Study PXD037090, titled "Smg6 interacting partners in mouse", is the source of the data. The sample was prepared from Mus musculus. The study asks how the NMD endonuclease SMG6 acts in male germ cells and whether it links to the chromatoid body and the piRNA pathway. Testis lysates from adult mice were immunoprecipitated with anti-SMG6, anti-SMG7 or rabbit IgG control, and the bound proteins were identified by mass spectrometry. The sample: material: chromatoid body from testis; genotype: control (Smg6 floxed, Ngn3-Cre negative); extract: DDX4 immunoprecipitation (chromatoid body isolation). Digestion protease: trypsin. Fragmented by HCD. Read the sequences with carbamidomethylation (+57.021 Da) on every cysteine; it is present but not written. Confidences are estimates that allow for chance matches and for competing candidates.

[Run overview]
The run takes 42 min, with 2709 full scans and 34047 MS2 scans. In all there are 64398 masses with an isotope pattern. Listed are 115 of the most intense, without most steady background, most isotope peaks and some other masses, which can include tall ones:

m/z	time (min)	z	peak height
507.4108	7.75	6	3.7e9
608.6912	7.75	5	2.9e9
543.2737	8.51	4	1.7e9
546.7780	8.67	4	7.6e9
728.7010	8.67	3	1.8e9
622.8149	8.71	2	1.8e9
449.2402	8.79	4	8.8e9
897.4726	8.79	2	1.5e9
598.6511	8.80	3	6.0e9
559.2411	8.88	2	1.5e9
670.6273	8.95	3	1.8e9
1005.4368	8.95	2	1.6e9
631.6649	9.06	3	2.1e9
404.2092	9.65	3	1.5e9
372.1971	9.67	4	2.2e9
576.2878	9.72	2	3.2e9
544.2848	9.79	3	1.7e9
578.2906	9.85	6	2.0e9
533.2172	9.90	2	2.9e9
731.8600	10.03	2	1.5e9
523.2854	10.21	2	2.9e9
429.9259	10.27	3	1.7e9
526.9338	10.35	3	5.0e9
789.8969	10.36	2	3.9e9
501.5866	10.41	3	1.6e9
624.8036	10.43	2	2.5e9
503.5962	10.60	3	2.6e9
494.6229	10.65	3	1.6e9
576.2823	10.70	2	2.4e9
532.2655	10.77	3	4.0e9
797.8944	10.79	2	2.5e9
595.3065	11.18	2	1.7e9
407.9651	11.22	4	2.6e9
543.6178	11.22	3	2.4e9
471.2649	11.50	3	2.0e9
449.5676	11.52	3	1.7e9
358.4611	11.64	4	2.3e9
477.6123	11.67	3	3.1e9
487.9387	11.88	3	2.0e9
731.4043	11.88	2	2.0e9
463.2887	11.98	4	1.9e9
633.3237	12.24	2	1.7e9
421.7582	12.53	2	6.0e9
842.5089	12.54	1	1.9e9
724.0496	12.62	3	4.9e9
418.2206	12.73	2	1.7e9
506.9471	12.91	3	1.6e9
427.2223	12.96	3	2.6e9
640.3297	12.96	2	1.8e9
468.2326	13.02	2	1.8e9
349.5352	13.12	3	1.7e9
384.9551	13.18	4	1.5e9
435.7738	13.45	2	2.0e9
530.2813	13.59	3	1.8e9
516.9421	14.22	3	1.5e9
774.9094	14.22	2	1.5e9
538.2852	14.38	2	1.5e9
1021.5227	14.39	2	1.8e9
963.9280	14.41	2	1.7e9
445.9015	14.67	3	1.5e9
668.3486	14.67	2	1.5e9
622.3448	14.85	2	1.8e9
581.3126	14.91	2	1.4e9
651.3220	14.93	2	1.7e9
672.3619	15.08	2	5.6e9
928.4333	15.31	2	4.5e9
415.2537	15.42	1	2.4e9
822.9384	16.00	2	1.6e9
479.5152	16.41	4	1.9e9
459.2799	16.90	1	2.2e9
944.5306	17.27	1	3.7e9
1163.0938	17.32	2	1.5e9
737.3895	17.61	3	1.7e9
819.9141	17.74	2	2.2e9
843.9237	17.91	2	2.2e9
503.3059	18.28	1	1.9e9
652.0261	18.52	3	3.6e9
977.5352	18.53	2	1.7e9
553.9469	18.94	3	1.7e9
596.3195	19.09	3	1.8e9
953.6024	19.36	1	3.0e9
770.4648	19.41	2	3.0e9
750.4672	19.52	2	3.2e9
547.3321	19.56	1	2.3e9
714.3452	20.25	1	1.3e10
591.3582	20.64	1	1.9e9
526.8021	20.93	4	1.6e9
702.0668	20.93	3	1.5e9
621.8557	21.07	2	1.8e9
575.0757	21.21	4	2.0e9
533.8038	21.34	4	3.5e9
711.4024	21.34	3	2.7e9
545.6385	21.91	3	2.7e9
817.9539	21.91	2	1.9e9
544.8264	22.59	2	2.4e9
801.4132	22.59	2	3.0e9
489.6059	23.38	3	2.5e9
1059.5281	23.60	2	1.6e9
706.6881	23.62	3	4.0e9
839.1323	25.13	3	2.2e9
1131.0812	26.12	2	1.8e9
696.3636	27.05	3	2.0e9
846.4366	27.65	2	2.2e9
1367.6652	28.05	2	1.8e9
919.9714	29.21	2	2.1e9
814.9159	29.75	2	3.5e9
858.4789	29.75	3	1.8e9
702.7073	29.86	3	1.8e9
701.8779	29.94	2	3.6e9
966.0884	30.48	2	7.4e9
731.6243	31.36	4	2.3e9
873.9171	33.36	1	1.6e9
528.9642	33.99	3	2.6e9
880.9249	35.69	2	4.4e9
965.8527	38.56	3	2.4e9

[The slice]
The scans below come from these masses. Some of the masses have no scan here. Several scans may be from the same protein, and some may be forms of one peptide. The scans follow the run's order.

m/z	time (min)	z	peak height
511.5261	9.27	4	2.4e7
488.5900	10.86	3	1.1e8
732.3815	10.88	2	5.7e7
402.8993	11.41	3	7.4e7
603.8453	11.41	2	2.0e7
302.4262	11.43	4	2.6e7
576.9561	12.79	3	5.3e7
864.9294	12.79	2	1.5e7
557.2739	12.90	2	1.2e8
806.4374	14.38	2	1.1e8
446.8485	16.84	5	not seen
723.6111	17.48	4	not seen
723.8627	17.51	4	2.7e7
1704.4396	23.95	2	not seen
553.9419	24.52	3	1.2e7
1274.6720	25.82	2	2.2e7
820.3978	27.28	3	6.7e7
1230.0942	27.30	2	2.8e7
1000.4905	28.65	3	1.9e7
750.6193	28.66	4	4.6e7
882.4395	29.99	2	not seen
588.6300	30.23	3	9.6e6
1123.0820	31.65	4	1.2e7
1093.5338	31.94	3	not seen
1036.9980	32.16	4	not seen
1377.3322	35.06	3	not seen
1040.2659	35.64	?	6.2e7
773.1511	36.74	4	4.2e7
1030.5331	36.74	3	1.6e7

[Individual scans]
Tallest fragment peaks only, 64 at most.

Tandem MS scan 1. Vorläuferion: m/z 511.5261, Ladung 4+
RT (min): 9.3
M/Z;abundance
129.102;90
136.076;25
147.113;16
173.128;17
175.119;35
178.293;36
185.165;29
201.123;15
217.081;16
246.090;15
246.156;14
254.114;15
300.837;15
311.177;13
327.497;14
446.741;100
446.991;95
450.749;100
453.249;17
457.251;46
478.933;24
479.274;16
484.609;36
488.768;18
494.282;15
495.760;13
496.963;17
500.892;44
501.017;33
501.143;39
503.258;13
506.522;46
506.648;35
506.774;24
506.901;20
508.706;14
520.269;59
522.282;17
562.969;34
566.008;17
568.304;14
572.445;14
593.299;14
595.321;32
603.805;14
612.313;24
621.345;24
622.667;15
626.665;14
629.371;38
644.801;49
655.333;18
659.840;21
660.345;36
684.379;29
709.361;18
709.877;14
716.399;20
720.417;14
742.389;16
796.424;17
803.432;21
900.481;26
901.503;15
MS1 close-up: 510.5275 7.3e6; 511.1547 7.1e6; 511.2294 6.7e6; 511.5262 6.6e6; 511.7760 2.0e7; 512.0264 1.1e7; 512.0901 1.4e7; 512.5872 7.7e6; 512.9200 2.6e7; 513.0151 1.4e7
Potential peptides:
1. VTDKVLTANSNPSSPSAAKR (0.90)
Source protein: MRG/MORF4L-binding protein (Mrgbp, Q9DAT2)
Identified fragments:
450.75	y9^2
629.37	y6
175.12	y1
900.48	y9
506.77	b10-NH3^2
612.31	b12-NH3^2
803.43	y8
716.40	y7
655.33	b13-H2O^2
173.13	a2
742.39	y15-NH3^2
201.12	b2
300.84	y9^3

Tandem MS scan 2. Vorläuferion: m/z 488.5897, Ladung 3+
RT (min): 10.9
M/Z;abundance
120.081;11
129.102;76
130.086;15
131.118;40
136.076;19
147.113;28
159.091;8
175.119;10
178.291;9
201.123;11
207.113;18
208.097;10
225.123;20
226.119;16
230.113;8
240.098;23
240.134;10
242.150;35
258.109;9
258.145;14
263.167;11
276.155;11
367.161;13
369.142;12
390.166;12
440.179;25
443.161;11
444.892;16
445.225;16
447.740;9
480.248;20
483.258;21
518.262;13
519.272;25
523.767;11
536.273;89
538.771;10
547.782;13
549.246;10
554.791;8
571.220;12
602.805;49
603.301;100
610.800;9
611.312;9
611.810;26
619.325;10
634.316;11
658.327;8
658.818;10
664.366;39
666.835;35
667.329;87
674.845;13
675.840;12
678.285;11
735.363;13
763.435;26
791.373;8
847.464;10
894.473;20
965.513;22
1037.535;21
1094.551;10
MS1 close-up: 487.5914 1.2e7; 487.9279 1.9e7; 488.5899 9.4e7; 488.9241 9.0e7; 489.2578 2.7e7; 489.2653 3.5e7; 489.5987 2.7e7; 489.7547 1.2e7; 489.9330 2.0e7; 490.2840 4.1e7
Potential peptides:
1. LQQEAMVKPYEK (0.99)
Source protein: Phosducin-like protein 2 (Pdcl2, Q78Y63)
Identified fragments:
603.30	y10-NH3^2
536.27	y4
667.33	y11-NH3^2
129.10	y1-H2O
602.81	y10-H2O^2
664.37	y5
666.84	y11-H2O^2
242.15	b2
147.11	y1
611.81	y10^2
763.44	y6
240.10	QE-H2O internal
965.51	y8
483.26	y8^2
225.12	b2-NH3
894.47	y7
136.08	imm. Y
130.09	y1-NH3
258.15	y2-H2O
547.78	y9^2
518.26	y4-H2O
675.84	y11^2
390.17	PYE internal
276.16	y2
538.77	y9-H2O^2
1094.55	y9
447.74	y7^2
258.11	QE internal
230.11	QE-CO internal

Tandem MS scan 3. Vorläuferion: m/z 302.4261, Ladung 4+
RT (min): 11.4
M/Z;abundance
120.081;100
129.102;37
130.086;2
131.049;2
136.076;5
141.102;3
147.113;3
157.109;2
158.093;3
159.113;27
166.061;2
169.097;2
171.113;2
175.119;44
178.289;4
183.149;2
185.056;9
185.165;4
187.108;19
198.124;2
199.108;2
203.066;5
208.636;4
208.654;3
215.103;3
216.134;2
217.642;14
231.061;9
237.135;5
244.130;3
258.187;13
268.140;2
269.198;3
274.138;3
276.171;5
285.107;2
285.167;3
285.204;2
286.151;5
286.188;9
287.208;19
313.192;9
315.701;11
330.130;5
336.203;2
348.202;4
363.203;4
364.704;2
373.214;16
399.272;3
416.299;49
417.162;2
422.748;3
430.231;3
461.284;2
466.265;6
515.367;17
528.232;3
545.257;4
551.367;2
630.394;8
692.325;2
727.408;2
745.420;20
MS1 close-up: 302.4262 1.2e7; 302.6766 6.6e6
Potential peptides:
1. FKSVDDVIKR (0.99)
Source protein: Aldehyde dehydrogenase 1A1 (Aldh1a1, P24549)
Identified fragments:
120.08	imm. F
416.30	y3
175.12	y1
159.11	SV-CO internal
745.42	y6
187.11	SV internal
515.37	y4
373.21	y6^2
258.19	y4^2
315.70	y5^2
286.19	y2-NH3
231.06	DD internal
630.39	y5
466.27	y8^2
276.17	b2
203.07	DD-CO internal
330.13	VDD internal
363.20	b3
208.65	y3^2
215.10	VD internal
422.75	y7^2
399.27	y3-NH3
158.09	y1-NH3
430.23	KSVD internal
169.10	SV-H2O internal
216.13	KS internal
285.20	y2-H2O
692.33	b6
727.41	y6-H2O
364.70	y6-NH3^2
198.12	KS-H2O internal
157.11	y1-H2O
417.16	SVDD internal

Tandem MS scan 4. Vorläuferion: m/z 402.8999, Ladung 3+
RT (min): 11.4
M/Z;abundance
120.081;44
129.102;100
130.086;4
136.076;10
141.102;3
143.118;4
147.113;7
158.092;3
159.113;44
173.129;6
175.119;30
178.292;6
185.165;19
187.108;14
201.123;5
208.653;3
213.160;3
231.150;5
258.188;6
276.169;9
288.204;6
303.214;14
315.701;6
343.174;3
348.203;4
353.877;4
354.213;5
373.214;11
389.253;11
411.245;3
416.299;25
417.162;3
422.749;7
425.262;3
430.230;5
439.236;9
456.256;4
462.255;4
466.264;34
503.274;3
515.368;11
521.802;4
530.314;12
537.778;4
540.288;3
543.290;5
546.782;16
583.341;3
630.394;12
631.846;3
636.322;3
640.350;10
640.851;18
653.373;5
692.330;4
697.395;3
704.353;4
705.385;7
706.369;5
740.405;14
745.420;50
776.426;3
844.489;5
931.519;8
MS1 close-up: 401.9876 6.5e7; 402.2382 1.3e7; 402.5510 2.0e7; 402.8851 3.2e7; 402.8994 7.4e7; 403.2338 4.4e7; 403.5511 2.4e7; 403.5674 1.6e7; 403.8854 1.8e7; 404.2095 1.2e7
Same neutral mass as scan 3, at another charge and at about the same time. Shared peaks include that scan's y4, y4^2, y5, y5^2, y6, y6^2, y7^2 and y8^2.
Potential peptides:
1. FKSVDDVIKR (0.99)
Source protein: Aldehyde dehydrogenase 1A1 (Aldh1a1, P24549)
Identified fragments:
745.42	y6
159.11	SV-CO internal
120.08	imm. F
466.26	y8^2
175.12	y1
416.30	y3
185.17	VI-CO internal
187.11	SV internal
303.21	y2
530.31	y9^2
630.39	y5
515.37	y4
373.21	y6^2
276.17	b2
931.52	y8
422.75	y7^2
258.19	y4^2
315.70	y5^2
430.23	KSVD internal
354.21	y9^3+i
844.49	y7
353.88	y9^3
692.33	b6
521.80	y9-NH3^2
417.16	SVDD internal
208.65	y3^2
213.16	VI internal
158.09	y1-NH3

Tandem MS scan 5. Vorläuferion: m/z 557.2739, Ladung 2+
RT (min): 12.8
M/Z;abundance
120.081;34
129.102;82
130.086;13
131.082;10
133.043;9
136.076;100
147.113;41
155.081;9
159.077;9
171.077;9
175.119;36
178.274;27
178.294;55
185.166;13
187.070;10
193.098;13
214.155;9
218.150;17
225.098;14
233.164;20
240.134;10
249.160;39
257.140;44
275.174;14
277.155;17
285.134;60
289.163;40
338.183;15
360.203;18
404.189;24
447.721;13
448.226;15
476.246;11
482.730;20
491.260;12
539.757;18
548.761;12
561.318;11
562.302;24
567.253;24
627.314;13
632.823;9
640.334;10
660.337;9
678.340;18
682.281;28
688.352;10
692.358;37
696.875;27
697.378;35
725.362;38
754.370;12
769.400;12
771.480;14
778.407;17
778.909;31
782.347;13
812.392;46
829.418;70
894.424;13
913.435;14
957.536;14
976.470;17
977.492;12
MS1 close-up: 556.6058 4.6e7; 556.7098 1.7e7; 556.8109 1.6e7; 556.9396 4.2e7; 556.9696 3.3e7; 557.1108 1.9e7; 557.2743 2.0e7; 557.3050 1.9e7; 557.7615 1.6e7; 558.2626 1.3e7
Potential peptides:
1. HFHMICIR (0.99)
Source protein: MRG/MORF4L-binding protein (Mrgbp, Q9DAT2)
Identified fragments:
829.42	y6
285.13	b2
812.39	y6-NH3
257.14	a2
692.36	y5
175.12	y1
120.08	imm. F
548.76	prec-NH3^2
561.32	y4
133.04	imm. C(cam)
Further peaks fit a co-eluting peptide: IFQKGESPVDYDGGR, 3+, precursor 556.61. Ions: y3 289.16, y4 404.19, y5 567.25, y6 682.28

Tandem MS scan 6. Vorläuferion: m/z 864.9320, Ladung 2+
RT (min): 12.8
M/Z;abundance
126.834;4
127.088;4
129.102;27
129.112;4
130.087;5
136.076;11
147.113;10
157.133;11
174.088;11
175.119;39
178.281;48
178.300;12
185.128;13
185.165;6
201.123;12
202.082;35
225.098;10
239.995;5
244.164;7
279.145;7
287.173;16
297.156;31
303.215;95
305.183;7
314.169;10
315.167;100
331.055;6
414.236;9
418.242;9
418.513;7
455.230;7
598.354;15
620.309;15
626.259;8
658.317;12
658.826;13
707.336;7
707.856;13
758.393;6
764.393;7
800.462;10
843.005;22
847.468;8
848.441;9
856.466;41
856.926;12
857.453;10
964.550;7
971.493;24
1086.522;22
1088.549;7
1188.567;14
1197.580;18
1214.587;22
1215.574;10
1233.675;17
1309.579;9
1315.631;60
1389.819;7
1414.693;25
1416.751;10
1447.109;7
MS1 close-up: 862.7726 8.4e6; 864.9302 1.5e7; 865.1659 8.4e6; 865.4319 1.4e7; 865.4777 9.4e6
Potential peptides:
1. NSLVTQDDYFKDKR (0.99)
Source protein: Deleted in azoospermia-like (Dazl, Q64368)
Identified fragments:
315.17	b3
303.22	y2
1315.63	y10
856.47	y6
175.12	y1
202.08	b2
297.16	b3-H2O
1414.69	y11
971.49	y7
1214.59	y9
1086.52	y8
287.17	a3
707.86	y11^2
201.12	SL internal
658.32	y10^2
174.09	a2
136.08	imm. Y
418.24	y3
414.24	b4
764.39	y12^2

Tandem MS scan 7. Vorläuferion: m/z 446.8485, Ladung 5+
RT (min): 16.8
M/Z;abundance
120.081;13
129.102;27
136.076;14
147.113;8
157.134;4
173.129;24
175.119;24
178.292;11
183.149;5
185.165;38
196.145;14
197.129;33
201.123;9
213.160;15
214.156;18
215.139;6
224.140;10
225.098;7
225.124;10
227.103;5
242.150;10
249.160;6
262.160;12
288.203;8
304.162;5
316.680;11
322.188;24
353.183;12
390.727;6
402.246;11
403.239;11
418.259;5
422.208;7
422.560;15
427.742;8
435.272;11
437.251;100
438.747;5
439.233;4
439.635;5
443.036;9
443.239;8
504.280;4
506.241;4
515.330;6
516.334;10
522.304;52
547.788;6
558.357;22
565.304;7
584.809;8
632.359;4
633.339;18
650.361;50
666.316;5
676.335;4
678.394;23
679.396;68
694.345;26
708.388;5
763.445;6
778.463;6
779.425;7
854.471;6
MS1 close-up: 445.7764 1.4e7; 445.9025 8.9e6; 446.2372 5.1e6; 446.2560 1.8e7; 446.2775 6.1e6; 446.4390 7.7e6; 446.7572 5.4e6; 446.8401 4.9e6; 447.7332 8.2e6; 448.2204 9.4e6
Potential peptides:
1. HKWVPLQIDMKPEVPREK (0.60)
Source protein: La-related protein 1 (Larp1, Q6ZQ58), if the peptide is right
Identified fragments:
129.10	y1-H2O
443.24	prec-H2O^5
147.11	y1
427.74	y7^2
854.47	y7

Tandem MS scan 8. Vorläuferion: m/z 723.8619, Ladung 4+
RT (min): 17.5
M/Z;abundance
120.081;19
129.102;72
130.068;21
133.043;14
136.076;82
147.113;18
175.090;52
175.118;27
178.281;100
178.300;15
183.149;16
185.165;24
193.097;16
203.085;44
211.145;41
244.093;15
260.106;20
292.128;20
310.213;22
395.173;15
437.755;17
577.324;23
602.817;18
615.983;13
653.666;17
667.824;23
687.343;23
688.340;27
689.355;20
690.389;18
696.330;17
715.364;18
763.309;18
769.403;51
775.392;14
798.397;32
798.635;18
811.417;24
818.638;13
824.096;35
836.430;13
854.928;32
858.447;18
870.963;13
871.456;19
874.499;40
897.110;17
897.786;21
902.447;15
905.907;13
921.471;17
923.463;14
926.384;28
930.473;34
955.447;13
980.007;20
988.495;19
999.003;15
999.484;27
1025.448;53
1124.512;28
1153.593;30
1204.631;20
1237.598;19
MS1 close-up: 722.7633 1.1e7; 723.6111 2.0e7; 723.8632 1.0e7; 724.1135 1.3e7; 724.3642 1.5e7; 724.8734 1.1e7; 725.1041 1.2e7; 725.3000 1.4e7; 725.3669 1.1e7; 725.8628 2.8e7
Potential peptides:
1. MAGYYPLVHHTLGSQDTDSKIISTEK at M+1 (0.90)
Source protein: 5'-nucleotidase domain-containing protein 1 (Nt5dc1, Q8C5P5)
Identified fragments:
136.08	imm. Y
129.10	y1-H2O
175.09	a2
769.40	y21^3
203.09	b2
930.47	y17^2
1153.59	y21^2
811.42	y15^2
577.32	y5
310.21	PLV internal
130.07	y2-NH3^2
292.13	AGY internal
260.11	b3
147.11	y1
921.47	y17-H2O^2
897.11	y24^3
999.00	y18^2

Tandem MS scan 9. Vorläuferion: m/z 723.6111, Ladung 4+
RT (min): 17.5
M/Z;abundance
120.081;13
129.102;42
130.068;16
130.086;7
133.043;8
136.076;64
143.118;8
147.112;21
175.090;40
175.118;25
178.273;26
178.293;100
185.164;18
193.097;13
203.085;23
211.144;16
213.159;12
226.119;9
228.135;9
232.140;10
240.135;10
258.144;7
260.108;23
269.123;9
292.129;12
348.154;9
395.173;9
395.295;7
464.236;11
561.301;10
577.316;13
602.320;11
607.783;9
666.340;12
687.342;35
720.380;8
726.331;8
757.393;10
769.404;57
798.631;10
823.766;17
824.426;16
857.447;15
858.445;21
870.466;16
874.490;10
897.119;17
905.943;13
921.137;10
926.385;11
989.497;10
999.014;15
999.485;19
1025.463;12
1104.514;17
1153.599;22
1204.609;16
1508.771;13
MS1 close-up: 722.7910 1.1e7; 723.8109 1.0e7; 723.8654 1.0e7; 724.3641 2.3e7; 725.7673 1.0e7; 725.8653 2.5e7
Potential peptides:
1. MAGYYPLVHHTLGSQDTDSKIISTEK (0.90)
Source protein: 5'-nucleotidase domain-containing protein 1 (Nt5dc1, Q8C5P5)
Identified fragments:
136.08	imm. Y
769.40	y21^3
129.10	y1-H2O
175.09	a2
203.09	b2
260.11	b3
1153.60	y21^2
147.11	y1
897.12	y24^3
823.77	y22^3
130.07	y2-NH3^2
999.01	y18^2
577.32	y5
1508.77	y14
666.34	y18^3
292.13	AGY internal
464.24	y4
561.30	y10^2
258.14	y2-H2O
130.09	y1-NH3

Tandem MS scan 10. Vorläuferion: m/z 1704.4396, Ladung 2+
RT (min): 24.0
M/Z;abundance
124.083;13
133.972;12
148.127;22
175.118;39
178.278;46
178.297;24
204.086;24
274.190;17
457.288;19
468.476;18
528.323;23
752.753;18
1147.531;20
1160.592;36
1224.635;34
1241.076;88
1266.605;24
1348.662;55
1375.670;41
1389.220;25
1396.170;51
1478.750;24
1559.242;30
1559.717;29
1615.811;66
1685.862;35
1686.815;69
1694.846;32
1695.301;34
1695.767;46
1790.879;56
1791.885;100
Potential peptides: unidentified

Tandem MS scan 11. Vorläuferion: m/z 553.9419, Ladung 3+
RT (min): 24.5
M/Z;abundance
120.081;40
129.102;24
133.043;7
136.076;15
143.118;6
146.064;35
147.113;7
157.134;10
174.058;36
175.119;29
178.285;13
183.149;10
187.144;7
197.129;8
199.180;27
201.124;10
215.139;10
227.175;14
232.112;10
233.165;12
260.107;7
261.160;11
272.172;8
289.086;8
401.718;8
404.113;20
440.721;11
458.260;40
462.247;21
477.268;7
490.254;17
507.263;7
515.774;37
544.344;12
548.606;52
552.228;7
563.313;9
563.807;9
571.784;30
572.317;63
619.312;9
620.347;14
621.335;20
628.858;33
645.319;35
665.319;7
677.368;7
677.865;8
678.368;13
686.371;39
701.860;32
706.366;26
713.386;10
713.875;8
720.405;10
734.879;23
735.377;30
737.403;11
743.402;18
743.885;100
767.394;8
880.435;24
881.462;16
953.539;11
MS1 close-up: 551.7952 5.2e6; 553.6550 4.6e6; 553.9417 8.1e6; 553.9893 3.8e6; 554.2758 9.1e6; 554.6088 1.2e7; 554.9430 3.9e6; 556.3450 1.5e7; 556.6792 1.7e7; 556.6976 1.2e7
Potential peptides:
1. (+42.01)-MDDLLDLGEERRR (0.99)
Source protein: Intraflagellar transport protein 43 homolog (Ift43, Q9DA69)
Identified fragments:
743.89	y12^2
572.32	y9^2
458.26	y7^2
686.37	y11^2
515.77	y8^2
174.06	b1
146.06	a1
628.86	y10^2
735.38	y12-NH3^2
175.12	y1
199.18	LL-CO internal
734.88	y12-H2O^2
404.11	b3
620.35	y10-NH3^2
227.18	LL internal
678.37	y11-NH3^2+i
563.31	y9-H2O^2
563.81	y9-NH3^2
289.09	b2
677.87	y11-NH3^2
401.72	y6^2
677.37	y11-H2O^2
507.26	y8-NH3^2

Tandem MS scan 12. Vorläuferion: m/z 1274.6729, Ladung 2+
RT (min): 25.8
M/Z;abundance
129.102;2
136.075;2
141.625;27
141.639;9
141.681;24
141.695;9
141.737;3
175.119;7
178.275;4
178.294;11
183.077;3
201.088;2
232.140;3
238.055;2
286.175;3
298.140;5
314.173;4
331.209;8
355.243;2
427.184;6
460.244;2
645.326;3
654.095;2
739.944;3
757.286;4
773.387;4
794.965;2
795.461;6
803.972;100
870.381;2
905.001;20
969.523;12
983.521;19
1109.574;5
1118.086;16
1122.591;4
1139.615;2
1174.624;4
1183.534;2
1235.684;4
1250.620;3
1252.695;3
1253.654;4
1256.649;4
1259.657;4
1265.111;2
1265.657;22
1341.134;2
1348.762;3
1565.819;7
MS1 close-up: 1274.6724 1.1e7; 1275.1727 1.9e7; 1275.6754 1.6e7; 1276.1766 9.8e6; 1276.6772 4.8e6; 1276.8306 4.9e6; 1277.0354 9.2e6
Potential peptides:
1. (+42.01)-SAIPAEESDQLLIRPLGAGQEVGR (0.99)
Source protein: Cleavage and polyadenylation specificity factor subunit 3 (Cpsf3, Q9QXK7)
Identified fragments:
803.97	y15^2
1265.66	prec-H2O^2
905.00	y17^2
983.52	y10
1118.09	y21^2
969.52	y18^2
331.21	y3
175.12	y1
1565.82	b14
795.46	y15-NH3^2
427.18	PAEE internal
1109.57	b21^2
298.14	PAE internal
314.17	b3
1122.59	y11-NH3
1235.68	y12-NH3
773.39	y8
1174.62	y22^2
739.94	y14^2
286.18	a3
232.14	y2
1348.76	y13-NH3
1252.70	y12
645.33	y6
183.08	b2-H2O
1139.62	y11
794.97	y15-H2O^2
1183.53	b11
460.24	y4
201.09	b2

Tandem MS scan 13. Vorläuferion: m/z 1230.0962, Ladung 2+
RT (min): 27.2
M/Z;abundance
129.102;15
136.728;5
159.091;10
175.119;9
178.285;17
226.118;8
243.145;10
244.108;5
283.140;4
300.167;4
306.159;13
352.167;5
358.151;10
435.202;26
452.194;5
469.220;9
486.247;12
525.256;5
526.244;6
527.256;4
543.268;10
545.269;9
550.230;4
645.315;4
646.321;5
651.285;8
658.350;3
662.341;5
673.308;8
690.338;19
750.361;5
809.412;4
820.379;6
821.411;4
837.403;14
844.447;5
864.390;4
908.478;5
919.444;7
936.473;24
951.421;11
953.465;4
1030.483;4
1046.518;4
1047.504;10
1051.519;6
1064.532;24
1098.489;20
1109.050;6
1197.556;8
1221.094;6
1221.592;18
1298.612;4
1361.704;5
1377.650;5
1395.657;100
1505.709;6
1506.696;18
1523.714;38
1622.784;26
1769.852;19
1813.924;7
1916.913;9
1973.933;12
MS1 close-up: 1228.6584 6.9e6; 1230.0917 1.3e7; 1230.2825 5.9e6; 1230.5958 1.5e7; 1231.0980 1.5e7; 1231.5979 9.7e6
Potential peptides:
1. WGNKGFFVQPTVFSNVTDEMR (0.99)
Source protein: Aldehyde dehydrogenase 1A1 (Aldh1a1, P24549) (or a close relative)
Identified fragments:
1395.66	y12
1523.71	y13
435.20	y3
1622.78	y14
936.47	b8
1064.53	b9
1098.49	y9
690.34	b6
1769.85	y15
1506.70	y13-NH3
1221.59	prec-NH3^2
837.40	b7
306.16	y2
1973.93	y17
486.25	b4
951.42	y8
159.09	imm. W
543.27	b5
243.15	NK internal
1047.50	b9-NH3
358.15	b3
175.12	y1
1916.91	y16
469.22	b4-NH3
226.12	QP internal
1197.56	y10
673.31	b6-NH3
919.44	b8-NH3
1221.09	prec-H2O^2
526.24	b5-NH3
820.38	b7-NH3
1051.52	y18^2
1505.71	y13-H2O
646.32	PTVFSN internal
662.34	a6
244.11	b2
352.17	GFF internal
1361.70	b12
525.26	b5-H2O
908.48	a8
1377.65	y12-H2O
809.41	a7
1298.61	y11
1046.52	b9-H2O
864.39	y7
550.23	y4
300.17	GNK internal

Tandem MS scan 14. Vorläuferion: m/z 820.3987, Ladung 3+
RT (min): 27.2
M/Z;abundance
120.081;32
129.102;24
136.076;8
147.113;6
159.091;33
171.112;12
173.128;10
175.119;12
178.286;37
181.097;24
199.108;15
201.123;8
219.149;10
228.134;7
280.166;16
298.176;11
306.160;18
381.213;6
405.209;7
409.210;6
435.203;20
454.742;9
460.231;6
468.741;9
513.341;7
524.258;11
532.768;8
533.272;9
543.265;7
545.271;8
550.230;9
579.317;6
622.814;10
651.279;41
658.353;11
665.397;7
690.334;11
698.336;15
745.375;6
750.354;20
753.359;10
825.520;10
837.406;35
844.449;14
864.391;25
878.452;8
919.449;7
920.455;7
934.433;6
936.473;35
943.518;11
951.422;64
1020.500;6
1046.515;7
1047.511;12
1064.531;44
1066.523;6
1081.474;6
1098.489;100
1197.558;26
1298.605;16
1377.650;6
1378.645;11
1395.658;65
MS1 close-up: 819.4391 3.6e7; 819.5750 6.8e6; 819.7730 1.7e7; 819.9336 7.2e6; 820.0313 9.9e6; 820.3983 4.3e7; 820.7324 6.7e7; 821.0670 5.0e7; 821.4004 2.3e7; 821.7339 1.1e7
Same neutral mass as scan 13, at another charge and at about the same time. Recurring here: scan 13's y3, y4, y7, y8, y9, y10, y11 and y12.
Potential peptides:
1. WGNKGFFVQPTVFSNVTDEMR (0.99)
Source protein: Aldehyde dehydrogenase 1A1 (Aldh1a1, P24549) (or a close relative)
Identified fragments:
1098.49	y9
1395.66	y12
951.42	y8
1064.53	b9
651.28	y5
936.47	b8
837.41	b7
159.09	imm. W
120.08	imm. F
1197.56	y10
864.39	y7
181.10	PT-H2O internal
435.20	y3
306.16	y2
280.17	PTV-H2O internal
1298.61	y11
199.11	PT internal
698.34	y12^2
175.12	y1
171.11	PT-CO internal
1047.51	b9-NH3
690.33	b6
524.26	b9-NH3^2
298.18	PTV internal
173.13	TV-CO internal
622.81	b11-H2O^2
753.36	y13-H2O^2
468.74	b8^2
550.23	y4
533.27	b9^2+i
532.77	b9^2
201.12	TV internal
228.13	VQ internal
920.46	b8-NH3+i
919.45	b8-NH3
543.27	b5
1046.52	b9-H2O
1377.65	y12-H2O
460.23	b8-NH3^2

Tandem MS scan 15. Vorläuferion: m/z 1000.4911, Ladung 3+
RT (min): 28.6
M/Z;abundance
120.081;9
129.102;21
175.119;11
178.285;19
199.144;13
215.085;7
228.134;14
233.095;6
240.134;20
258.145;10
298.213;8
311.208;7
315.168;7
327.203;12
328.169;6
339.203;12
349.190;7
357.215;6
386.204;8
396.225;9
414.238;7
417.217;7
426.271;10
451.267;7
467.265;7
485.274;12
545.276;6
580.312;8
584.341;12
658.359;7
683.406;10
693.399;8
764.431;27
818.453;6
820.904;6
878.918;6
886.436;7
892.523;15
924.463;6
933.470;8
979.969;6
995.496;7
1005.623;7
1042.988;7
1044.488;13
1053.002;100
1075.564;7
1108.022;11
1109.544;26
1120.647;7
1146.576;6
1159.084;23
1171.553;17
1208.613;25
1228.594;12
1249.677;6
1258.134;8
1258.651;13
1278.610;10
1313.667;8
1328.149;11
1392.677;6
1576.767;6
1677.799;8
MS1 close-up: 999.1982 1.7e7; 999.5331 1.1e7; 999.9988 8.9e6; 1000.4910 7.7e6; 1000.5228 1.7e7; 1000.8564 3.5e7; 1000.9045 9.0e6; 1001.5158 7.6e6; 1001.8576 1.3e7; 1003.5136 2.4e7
Potential peptides:
1. MTLAQLKEAEDEFDEEDIKAIEIYR (0.99)
Source protein: Phosducin-like protein 2 (Pdcl2, Q78Y63)
Identified fragments:
764.43	y6
1171.55	y19^2
892.52	y7
175.12	y1
426.27	LAQL internal
120.08	imm. F
580.31	y4
693.40	y5
1042.99	y17^2
658.36	b6
215.09	b2-H2O
414.24	TLAQ internal
417.22	b4
1120.65	y9
451.27	y3
233.10	b2
820.90	y13^2
545.28	b5
1249.68	y10
328.17	b3-H2O
Further peaks fit a co-eluting peptide: VASVQVVVIPCGITNALSEEDREALMAK, 3+, precursor 1000.52. Ions: b3 258.15, y3 349.19, b4 357.22, b5 485.27, b6 584.34, b7 683.41, y7 818.45, y14 1576.77

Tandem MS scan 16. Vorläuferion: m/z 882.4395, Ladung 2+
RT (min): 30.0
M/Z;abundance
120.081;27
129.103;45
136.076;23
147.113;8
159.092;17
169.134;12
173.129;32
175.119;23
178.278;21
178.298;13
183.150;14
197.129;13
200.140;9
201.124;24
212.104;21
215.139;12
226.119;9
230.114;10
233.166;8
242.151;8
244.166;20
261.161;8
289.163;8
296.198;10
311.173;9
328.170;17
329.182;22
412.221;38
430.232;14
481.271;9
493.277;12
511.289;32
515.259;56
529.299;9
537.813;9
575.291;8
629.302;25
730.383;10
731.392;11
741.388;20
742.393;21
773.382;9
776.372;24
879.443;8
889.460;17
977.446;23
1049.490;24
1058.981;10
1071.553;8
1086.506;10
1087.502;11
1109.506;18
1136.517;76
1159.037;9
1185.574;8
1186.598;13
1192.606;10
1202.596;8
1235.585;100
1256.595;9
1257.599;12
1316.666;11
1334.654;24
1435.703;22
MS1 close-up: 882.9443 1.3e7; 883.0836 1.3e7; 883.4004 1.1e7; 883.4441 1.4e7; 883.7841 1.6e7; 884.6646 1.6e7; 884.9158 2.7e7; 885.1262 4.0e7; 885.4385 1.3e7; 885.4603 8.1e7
Potential peptides:
1. SIQTVVSCLFNPENR (0.99)
Source protein: Deleted in azoospermia-like (Dazl, Q64368)
Identified fragments:
1235.59	y10
1136.52	y9
515.26	y4
412.22	b4-H2O
173.13	a2
511.29	b5-H2O
120.08	imm. F
629.30	y5
201.12	b2
776.37	y6
1049.49	y8
1334.65	y11
175.12	y1
329.18	b3
1435.70	y12
212.10	NP internal
889.46	y7
430.23	b4
230.11	QT internal
311.17	b3-H2O
773.38	y13-H2O^2
529.30	b5
242.15	IQ internal
261.16	LF internal
233.17	LF-CO internal
289.16	y2

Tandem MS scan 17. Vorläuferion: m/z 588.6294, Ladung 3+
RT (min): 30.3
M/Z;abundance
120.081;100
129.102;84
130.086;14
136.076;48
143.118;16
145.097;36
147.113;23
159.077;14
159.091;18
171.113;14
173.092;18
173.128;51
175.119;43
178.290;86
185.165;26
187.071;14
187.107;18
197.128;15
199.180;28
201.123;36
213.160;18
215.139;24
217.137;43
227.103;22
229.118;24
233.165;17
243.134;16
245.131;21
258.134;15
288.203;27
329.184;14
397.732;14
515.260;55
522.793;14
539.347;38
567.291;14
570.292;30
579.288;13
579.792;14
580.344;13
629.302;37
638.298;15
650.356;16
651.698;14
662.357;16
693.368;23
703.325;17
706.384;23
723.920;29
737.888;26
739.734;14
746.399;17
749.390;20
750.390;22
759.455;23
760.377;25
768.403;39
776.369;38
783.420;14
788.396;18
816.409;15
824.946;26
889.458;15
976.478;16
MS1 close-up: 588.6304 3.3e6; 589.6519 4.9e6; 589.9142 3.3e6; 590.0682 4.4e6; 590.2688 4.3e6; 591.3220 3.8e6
The same neutral mass as scan 16, at another charge and at about the same time. The peaks in common include that scan's b2, b3, y1, y4, y5, y6 and y7.
Potential peptides:
1. SIQTVVSCLFNPENR (0.99)
Source protein: Deleted in azoospermia-like (Dazl, Q64368)
Identified fragments:
120.08	imm. F
515.26	y4
173.13	a2
175.12	y1
776.37	y6
629.30	y5
201.12	b2
258.13	y4^2
889.46	y7
329.18	b3

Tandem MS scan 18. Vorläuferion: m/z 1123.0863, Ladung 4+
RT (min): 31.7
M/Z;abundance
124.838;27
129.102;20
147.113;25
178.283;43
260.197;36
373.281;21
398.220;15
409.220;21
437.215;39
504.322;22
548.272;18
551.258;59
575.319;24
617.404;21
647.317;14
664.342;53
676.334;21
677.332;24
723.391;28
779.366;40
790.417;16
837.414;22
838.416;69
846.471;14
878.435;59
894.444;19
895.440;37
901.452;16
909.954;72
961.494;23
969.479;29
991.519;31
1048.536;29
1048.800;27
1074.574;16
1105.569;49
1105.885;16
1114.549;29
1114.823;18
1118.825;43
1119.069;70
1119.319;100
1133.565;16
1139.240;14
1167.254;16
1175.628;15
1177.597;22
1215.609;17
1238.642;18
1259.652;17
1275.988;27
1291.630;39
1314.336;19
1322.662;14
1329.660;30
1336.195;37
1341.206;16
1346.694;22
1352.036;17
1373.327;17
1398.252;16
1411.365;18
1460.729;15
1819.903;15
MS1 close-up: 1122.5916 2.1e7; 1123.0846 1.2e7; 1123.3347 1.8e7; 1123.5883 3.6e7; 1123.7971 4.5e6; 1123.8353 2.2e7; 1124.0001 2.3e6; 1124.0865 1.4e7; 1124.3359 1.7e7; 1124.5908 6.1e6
Potential peptides:
1. LGEHNIDVLEGNEQFIKAAKIITHPNFNGNTLDNDIMLIK (0.75)
Identified fragments:
1119.32	prec-NH3^4+2i
909.95	y16^2
1119.07	prec-NH3^4+i
551.26	b5
878.44	b8
664.34	b6
1105.57	b30^3
1118.83	prec-NH3^4
779.37	b7
1291.63	b12
437.22	b4
1336.20	b24^2
260.20	y2
991.52	b9
1329.66	y12-NH3
1048.54	b28^3
969.48	y17-H2O^2
1275.99	y34^3
147.11	y1
961.49	y8
504.32	y4
1346.69	y12
1177.60	b11
409.22	a4
617.40	y5
373.28	y3
129.10	y1-H2O
1133.57	y20-NH3^2
1074.57	y9
901.45	y16-NH3^2
1341.21	y24^2
1460.73	y13
1175.63	y10
1139.24	b31^3
647.32	b6-NH3
846.47	y7

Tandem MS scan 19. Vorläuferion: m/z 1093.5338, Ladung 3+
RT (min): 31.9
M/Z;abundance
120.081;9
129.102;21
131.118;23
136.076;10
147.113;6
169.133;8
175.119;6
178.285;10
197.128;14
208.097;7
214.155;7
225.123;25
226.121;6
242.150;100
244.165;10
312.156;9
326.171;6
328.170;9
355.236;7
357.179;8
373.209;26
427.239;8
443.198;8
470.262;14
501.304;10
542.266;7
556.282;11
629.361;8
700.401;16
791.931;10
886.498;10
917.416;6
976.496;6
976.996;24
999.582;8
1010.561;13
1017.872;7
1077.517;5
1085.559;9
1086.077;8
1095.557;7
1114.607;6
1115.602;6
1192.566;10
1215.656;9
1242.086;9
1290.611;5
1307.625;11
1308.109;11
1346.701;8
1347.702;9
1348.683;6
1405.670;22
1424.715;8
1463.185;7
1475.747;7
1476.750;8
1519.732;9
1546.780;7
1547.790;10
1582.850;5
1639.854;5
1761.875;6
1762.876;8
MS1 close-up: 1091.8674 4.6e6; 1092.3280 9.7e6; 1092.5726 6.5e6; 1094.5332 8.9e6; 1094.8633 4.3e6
Potential peptides:
1. LQIDPVMVETMEMSQAEMTDLSVAQKPEK (0.90)
Source protein: Isoform 3 of Zinc finger CCCH domain-containing protein 14 (Zc3h14, Q8BJ05-3) (or a close relative)
Identified fragments:
242.15	b2
373.21	y3
225.12	b2-NH3
129.10	y1-H2O
700.40	y6
470.26	b4
556.28	PVMVE internal
886.50	y8
1547.79	y14+i
501.30	y4
1215.66	y11
312.16	DPV internal
328.17	PVM internal
1347.70	y12+i
999.58	y9
443.20	DPVM internal
629.36	y5
427.24	PVMV internal
1346.70	y12
357.18	QID internal
1476.75	y13+i
1762.88	y16+i
214.16	a2
355.24	b3
1475.75	y13
1546.78	y14
1115.60	y10+i
147.11	y1
1114.61	y10
326.17	IDP internal
1761.88	y16

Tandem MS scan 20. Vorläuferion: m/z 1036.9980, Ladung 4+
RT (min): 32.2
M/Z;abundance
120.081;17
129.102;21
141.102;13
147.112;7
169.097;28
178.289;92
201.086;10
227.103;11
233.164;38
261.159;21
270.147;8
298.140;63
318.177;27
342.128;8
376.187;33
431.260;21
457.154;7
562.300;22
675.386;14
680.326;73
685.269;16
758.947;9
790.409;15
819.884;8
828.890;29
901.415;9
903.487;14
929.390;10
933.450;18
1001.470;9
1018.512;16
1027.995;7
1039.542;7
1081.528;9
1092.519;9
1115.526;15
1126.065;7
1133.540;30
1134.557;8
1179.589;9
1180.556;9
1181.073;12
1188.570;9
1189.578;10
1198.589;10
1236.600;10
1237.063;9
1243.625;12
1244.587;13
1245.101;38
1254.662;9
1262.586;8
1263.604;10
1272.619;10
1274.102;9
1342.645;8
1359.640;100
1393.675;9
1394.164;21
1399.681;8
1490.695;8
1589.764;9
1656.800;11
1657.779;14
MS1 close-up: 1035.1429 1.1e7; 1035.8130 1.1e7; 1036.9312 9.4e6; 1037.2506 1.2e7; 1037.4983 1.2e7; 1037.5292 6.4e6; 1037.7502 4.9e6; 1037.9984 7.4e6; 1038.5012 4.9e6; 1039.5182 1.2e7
Potential peptides:
1. IFDIDEAEEAIKDVKIESDAQEPAEPEDDLDIMLGNK (0.90)
Source protein: Eukaryotic translation initiation factor 2 subunit 2 (Eif2s2, Q99L45)
Identified fragments:
1359.64	y12
680.33	y12^2
298.14	EPA internal
1245.10	b22^2
233.16	a2
376.19	b3
1133.54	y10
828.89	y15^2
169.10	PA internal
318.18	y3
562.30	y5
431.26	y4
129.10	y1-H2O
1394.16	b25^2+i
261.16	b2
120.08	imm. F
1018.51	y9
685.27	PEDDLD internal
1115.53	y10-H2O
790.41	y7
903.49	y8
675.39	y6
141.10	PA-CO internal
1244.59	y11-H2O
227.10	EP internal
1656.80	y15
201.09	EA internal
1236.60	b22-NH3^2
1180.56	b21^2
1393.68	b25^2
819.88	y15-H2O^2
1262.59	y11
342.13	PED internal
457.15	PEDD internal
147.11	y1

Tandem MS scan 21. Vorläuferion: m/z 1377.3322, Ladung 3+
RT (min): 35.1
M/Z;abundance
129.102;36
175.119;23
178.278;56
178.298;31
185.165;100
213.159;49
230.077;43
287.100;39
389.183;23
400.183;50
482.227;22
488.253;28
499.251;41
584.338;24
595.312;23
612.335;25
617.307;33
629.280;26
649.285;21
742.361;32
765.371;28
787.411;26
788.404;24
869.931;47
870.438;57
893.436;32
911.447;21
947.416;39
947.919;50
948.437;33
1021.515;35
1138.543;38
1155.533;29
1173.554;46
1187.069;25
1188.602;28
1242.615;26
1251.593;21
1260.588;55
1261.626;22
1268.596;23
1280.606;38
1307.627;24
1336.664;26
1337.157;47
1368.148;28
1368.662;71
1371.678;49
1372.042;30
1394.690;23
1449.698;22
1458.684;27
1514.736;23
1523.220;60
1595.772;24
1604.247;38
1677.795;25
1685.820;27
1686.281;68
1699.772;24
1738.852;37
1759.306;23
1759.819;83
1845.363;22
Potential peptides:
1. VINDGLFYYEQDLWTEKFEPEYSQIKQEVENFK at M+1 (0.50)
2. VINDGLFYYEQ(+0.98)DLWTEKFEPEYSQIKQEVENFK (0.35)
Source protein: La-related protein 1 (Larp1, Q6ZQ58)
Identified fragments (best match):
185.17	a2
1759.82	y27^2+i
870.44	y14^2+i
400.18	INDG internal
213.16	b2
869.93	y14^2
1337.16	y21^2+i
499.25	b5
1604.25	y25^2
1738.85	y14
129.10	y1-H2O
1021.52	y8
893.44	y7
742.36	b7-NH3
765.37	y6
1685.82	y26^2
1336.66	y21^2
1187.07	y19^2
612.34	b6
584.34	a6
1595.77	y25-NH3^2
1759.31	y27^2
595.31	b6-NH3
482.23	b5-NH3
1449.70	y23-NH3^2

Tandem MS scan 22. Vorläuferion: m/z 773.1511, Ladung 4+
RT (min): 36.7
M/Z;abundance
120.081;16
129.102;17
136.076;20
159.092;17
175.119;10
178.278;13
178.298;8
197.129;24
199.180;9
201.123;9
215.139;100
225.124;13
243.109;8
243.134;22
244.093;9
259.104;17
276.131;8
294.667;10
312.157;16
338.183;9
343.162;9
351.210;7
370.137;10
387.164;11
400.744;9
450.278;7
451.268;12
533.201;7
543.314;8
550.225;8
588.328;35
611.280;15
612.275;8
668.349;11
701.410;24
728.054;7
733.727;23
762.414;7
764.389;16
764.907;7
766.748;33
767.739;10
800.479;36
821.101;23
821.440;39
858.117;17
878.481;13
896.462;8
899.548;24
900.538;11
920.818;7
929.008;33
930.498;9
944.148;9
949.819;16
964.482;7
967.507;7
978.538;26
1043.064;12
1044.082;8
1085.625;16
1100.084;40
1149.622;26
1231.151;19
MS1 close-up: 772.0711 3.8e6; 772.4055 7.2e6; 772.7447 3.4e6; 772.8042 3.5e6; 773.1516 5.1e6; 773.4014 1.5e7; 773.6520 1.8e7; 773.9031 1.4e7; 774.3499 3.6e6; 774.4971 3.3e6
Potential peptides:
1. EISGNQYVNEVTNAEKDLWVVIHLYR (0.99)
Source protein: Phosducin-like protein 2 (Pdcl2, Q78Y63)
Identified fragments:
215.14	a2
1100.08	y18^2
821.44	y20^3+i
800.48	y6
588.33	y4
766.75	y19^3
929.01	y15^2
978.54	y16^2
1149.62	y19^2
899.55	y7
701.41	y5
821.10	y20^3
733.73	y18^3
243.13	b2
136.08	imm. Y
1231.15	y20^2
159.09	imm. W
259.10	SGN internal
949.82	y24^3
1085.63	y8
312.16	b3-H2O
611.28	b6-H2O
878.48	y14^2
225.12	b2-H2O
451.27	y3
1043.06	y17^2
387.16	SGNQ internal
294.67	y4^2
175.12	y1
343.16	VNE internal
244.09	NE internal
338.18	y2
201.12	IS internal
400.74	y6^2
543.31	y8^2
243.11	NQ internal
920.82	y23^3
351.21	y5^2
450.28	y7^2

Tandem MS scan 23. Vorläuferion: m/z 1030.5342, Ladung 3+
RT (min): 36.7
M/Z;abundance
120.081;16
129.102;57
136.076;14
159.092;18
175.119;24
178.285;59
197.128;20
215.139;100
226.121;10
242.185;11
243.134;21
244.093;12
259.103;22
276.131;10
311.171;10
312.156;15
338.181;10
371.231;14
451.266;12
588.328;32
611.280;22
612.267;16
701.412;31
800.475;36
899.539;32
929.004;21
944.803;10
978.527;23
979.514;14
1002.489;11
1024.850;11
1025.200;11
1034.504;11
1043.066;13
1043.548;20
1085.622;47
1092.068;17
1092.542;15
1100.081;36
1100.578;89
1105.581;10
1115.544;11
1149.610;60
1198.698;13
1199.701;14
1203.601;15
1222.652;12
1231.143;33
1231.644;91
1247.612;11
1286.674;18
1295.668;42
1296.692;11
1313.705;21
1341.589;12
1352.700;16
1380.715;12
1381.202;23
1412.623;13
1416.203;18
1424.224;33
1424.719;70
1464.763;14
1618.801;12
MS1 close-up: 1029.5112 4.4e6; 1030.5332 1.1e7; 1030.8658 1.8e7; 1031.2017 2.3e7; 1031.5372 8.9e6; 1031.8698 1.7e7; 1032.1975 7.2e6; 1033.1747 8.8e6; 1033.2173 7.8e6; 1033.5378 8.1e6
The same neutral mass as scan 22, in a different charge state and at about the same time. Shared peaks include that scan's y7, y8, y15^2, y16^2, y17^2, y18^2, y19^2 and y20^2.
Potential peptides:
1. EISGNQYVNEVTNAEKDLWVVIHLYR (0.90)
Source protein: Phosducin-like protein 2 (Pdcl2, Q78Y63)
Identified fragments:
215.14	a2
1231.64	y20^2+i
1100.58	y18^2+i
1424.72	y24^2+i
1149.61	y19^2
1085.62	y8
1100.08	y18^2
800.48	y6
1231.14	y20^2
1424.22	y24^2
899.54	y7
588.33	y4
701.41	y5
175.12	y1
978.53	y16^2
611.28	b6-H2O
259.10	SGN internal
929.00	y15^2
243.13	b2
1286.67	y21-NH3^2
159.09	imm. W
612.27	b6-NH3
312.16	b3-H2O
136.08	imm. Y
1199.70	y9+i
1043.07	y17^2
1198.70	y9
1222.65	y20-NH3^2
244.09	NE internal
1380.72	y23^2
451.27	y3
1296.69	y10-NH3
1024.85	prec-NH3^3
338.18	y2

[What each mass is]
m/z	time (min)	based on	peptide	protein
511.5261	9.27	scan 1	VTDKVLTANSNPSSPSAAKR	Mrgbp
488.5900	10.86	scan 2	LQQEAMVKPYEK	Pdcl2
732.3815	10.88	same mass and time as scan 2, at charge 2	LQQEAMVKPYEK	Pdcl2
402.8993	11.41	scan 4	FKSVDDVIKR	Aldh1a1
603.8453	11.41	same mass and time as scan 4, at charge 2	FKSVDDVIKR	Aldh1a1
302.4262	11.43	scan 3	FKSVDDVIKR	Aldh1a1
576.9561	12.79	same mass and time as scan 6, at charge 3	NSLVTQDDYFKDKR	Dazl
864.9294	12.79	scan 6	NSLVTQDDYFKDKR	Dazl
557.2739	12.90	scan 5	HFHMICIR	Mrgbp
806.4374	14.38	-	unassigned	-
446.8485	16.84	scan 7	HKWVPLQIDMKPEVPREK (uncertain)	Larp1, if the peptide is right
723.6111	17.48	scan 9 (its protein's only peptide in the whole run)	MAGYYPLVHHTLGSQDTDSKIISTEK	Nt5dc1 (rests on one peptide)
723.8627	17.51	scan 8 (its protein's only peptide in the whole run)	MAGYYPLVHHTLGSQDTDSKIISTEK at M+1	Nt5dc1 (rests on one peptide)
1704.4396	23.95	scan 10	unassigned	-
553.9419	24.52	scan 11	(+42.01)-MDDLLDLGEERRR	Ift43
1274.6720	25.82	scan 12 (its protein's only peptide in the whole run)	(+42.01)-SAIPAEESDQLLIRPLGAGQEVGR	Cpsf3 (rests on one peptide)
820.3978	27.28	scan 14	WGNKGFFVQPTVFSNVTDEMR	Aldh1a1 (or a close relative)
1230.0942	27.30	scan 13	WGNKGFFVQPTVFSNVTDEMR	Aldh1a1 (or a close relative)
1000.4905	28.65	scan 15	MTLAQLKEAEDEFDEEDIKAIEIYR	Pdcl2
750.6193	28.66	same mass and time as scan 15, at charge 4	MTLAQLKEAEDEFDEEDIKAIEIYR	Pdcl2
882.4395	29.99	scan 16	SIQTVVSCLFNPENR	Dazl
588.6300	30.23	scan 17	SIQTVVSCLFNPENR	Dazl
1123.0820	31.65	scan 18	LGEHNIDVLEGNEQFIKAAKIITHPNFNGNTLDNDIMLIK (uncertain)	-
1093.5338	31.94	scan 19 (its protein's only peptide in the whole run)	LQIDPVMVETMEMSQAEMTDLSVAQKPEK	Zc3h14 (or a close relative) (rests on one peptide)
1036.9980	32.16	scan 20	IFDIDEAEEAIKDVKIESDAQEPAEPEDDLDIMLGNK	Eif2s2
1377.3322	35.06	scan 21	VINDGLFYYEQDLWTEKFEPEYSQIKQEVENFK at M+1 (uncertain)	Larp1
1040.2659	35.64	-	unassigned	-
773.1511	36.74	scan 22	EISGNQYVNEVTNAEKDLWVVIHLYR	Pdcl2
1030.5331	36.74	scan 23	EISGNQYVNEVTNAEKDLWVVIHLYR	Pdcl2

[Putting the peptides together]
- Scans 1 and 5: 2 peptides of MRG/MORF4L-binding protein (Mrgbp, Q9DAT2). These scans cover residues 54-61 and 182-201 of its 204 residues.
- Scans 2, 15, 22 and 23: 3 peptides of Phosducin-like protein 2 (Pdcl2, Q78Y63). These scans cover residues 37-73 and 94-119 of its 240 residues.
- Scans 3, 4, 13 and 14: 2 peptides of Aldehyde dehydrogenase 1A1 (Aldh1a1, P24549). These scans cover residues 375-395 and 411-420 of its 501 residues. 1 of the peptides could also come from a close relative.
- Scans 6, 16 and 17: 2 peptides of Deleted in azoospermia-like (Dazl, Q64368). These scans cover residues 251-265 and 268-281 of its 298 residues.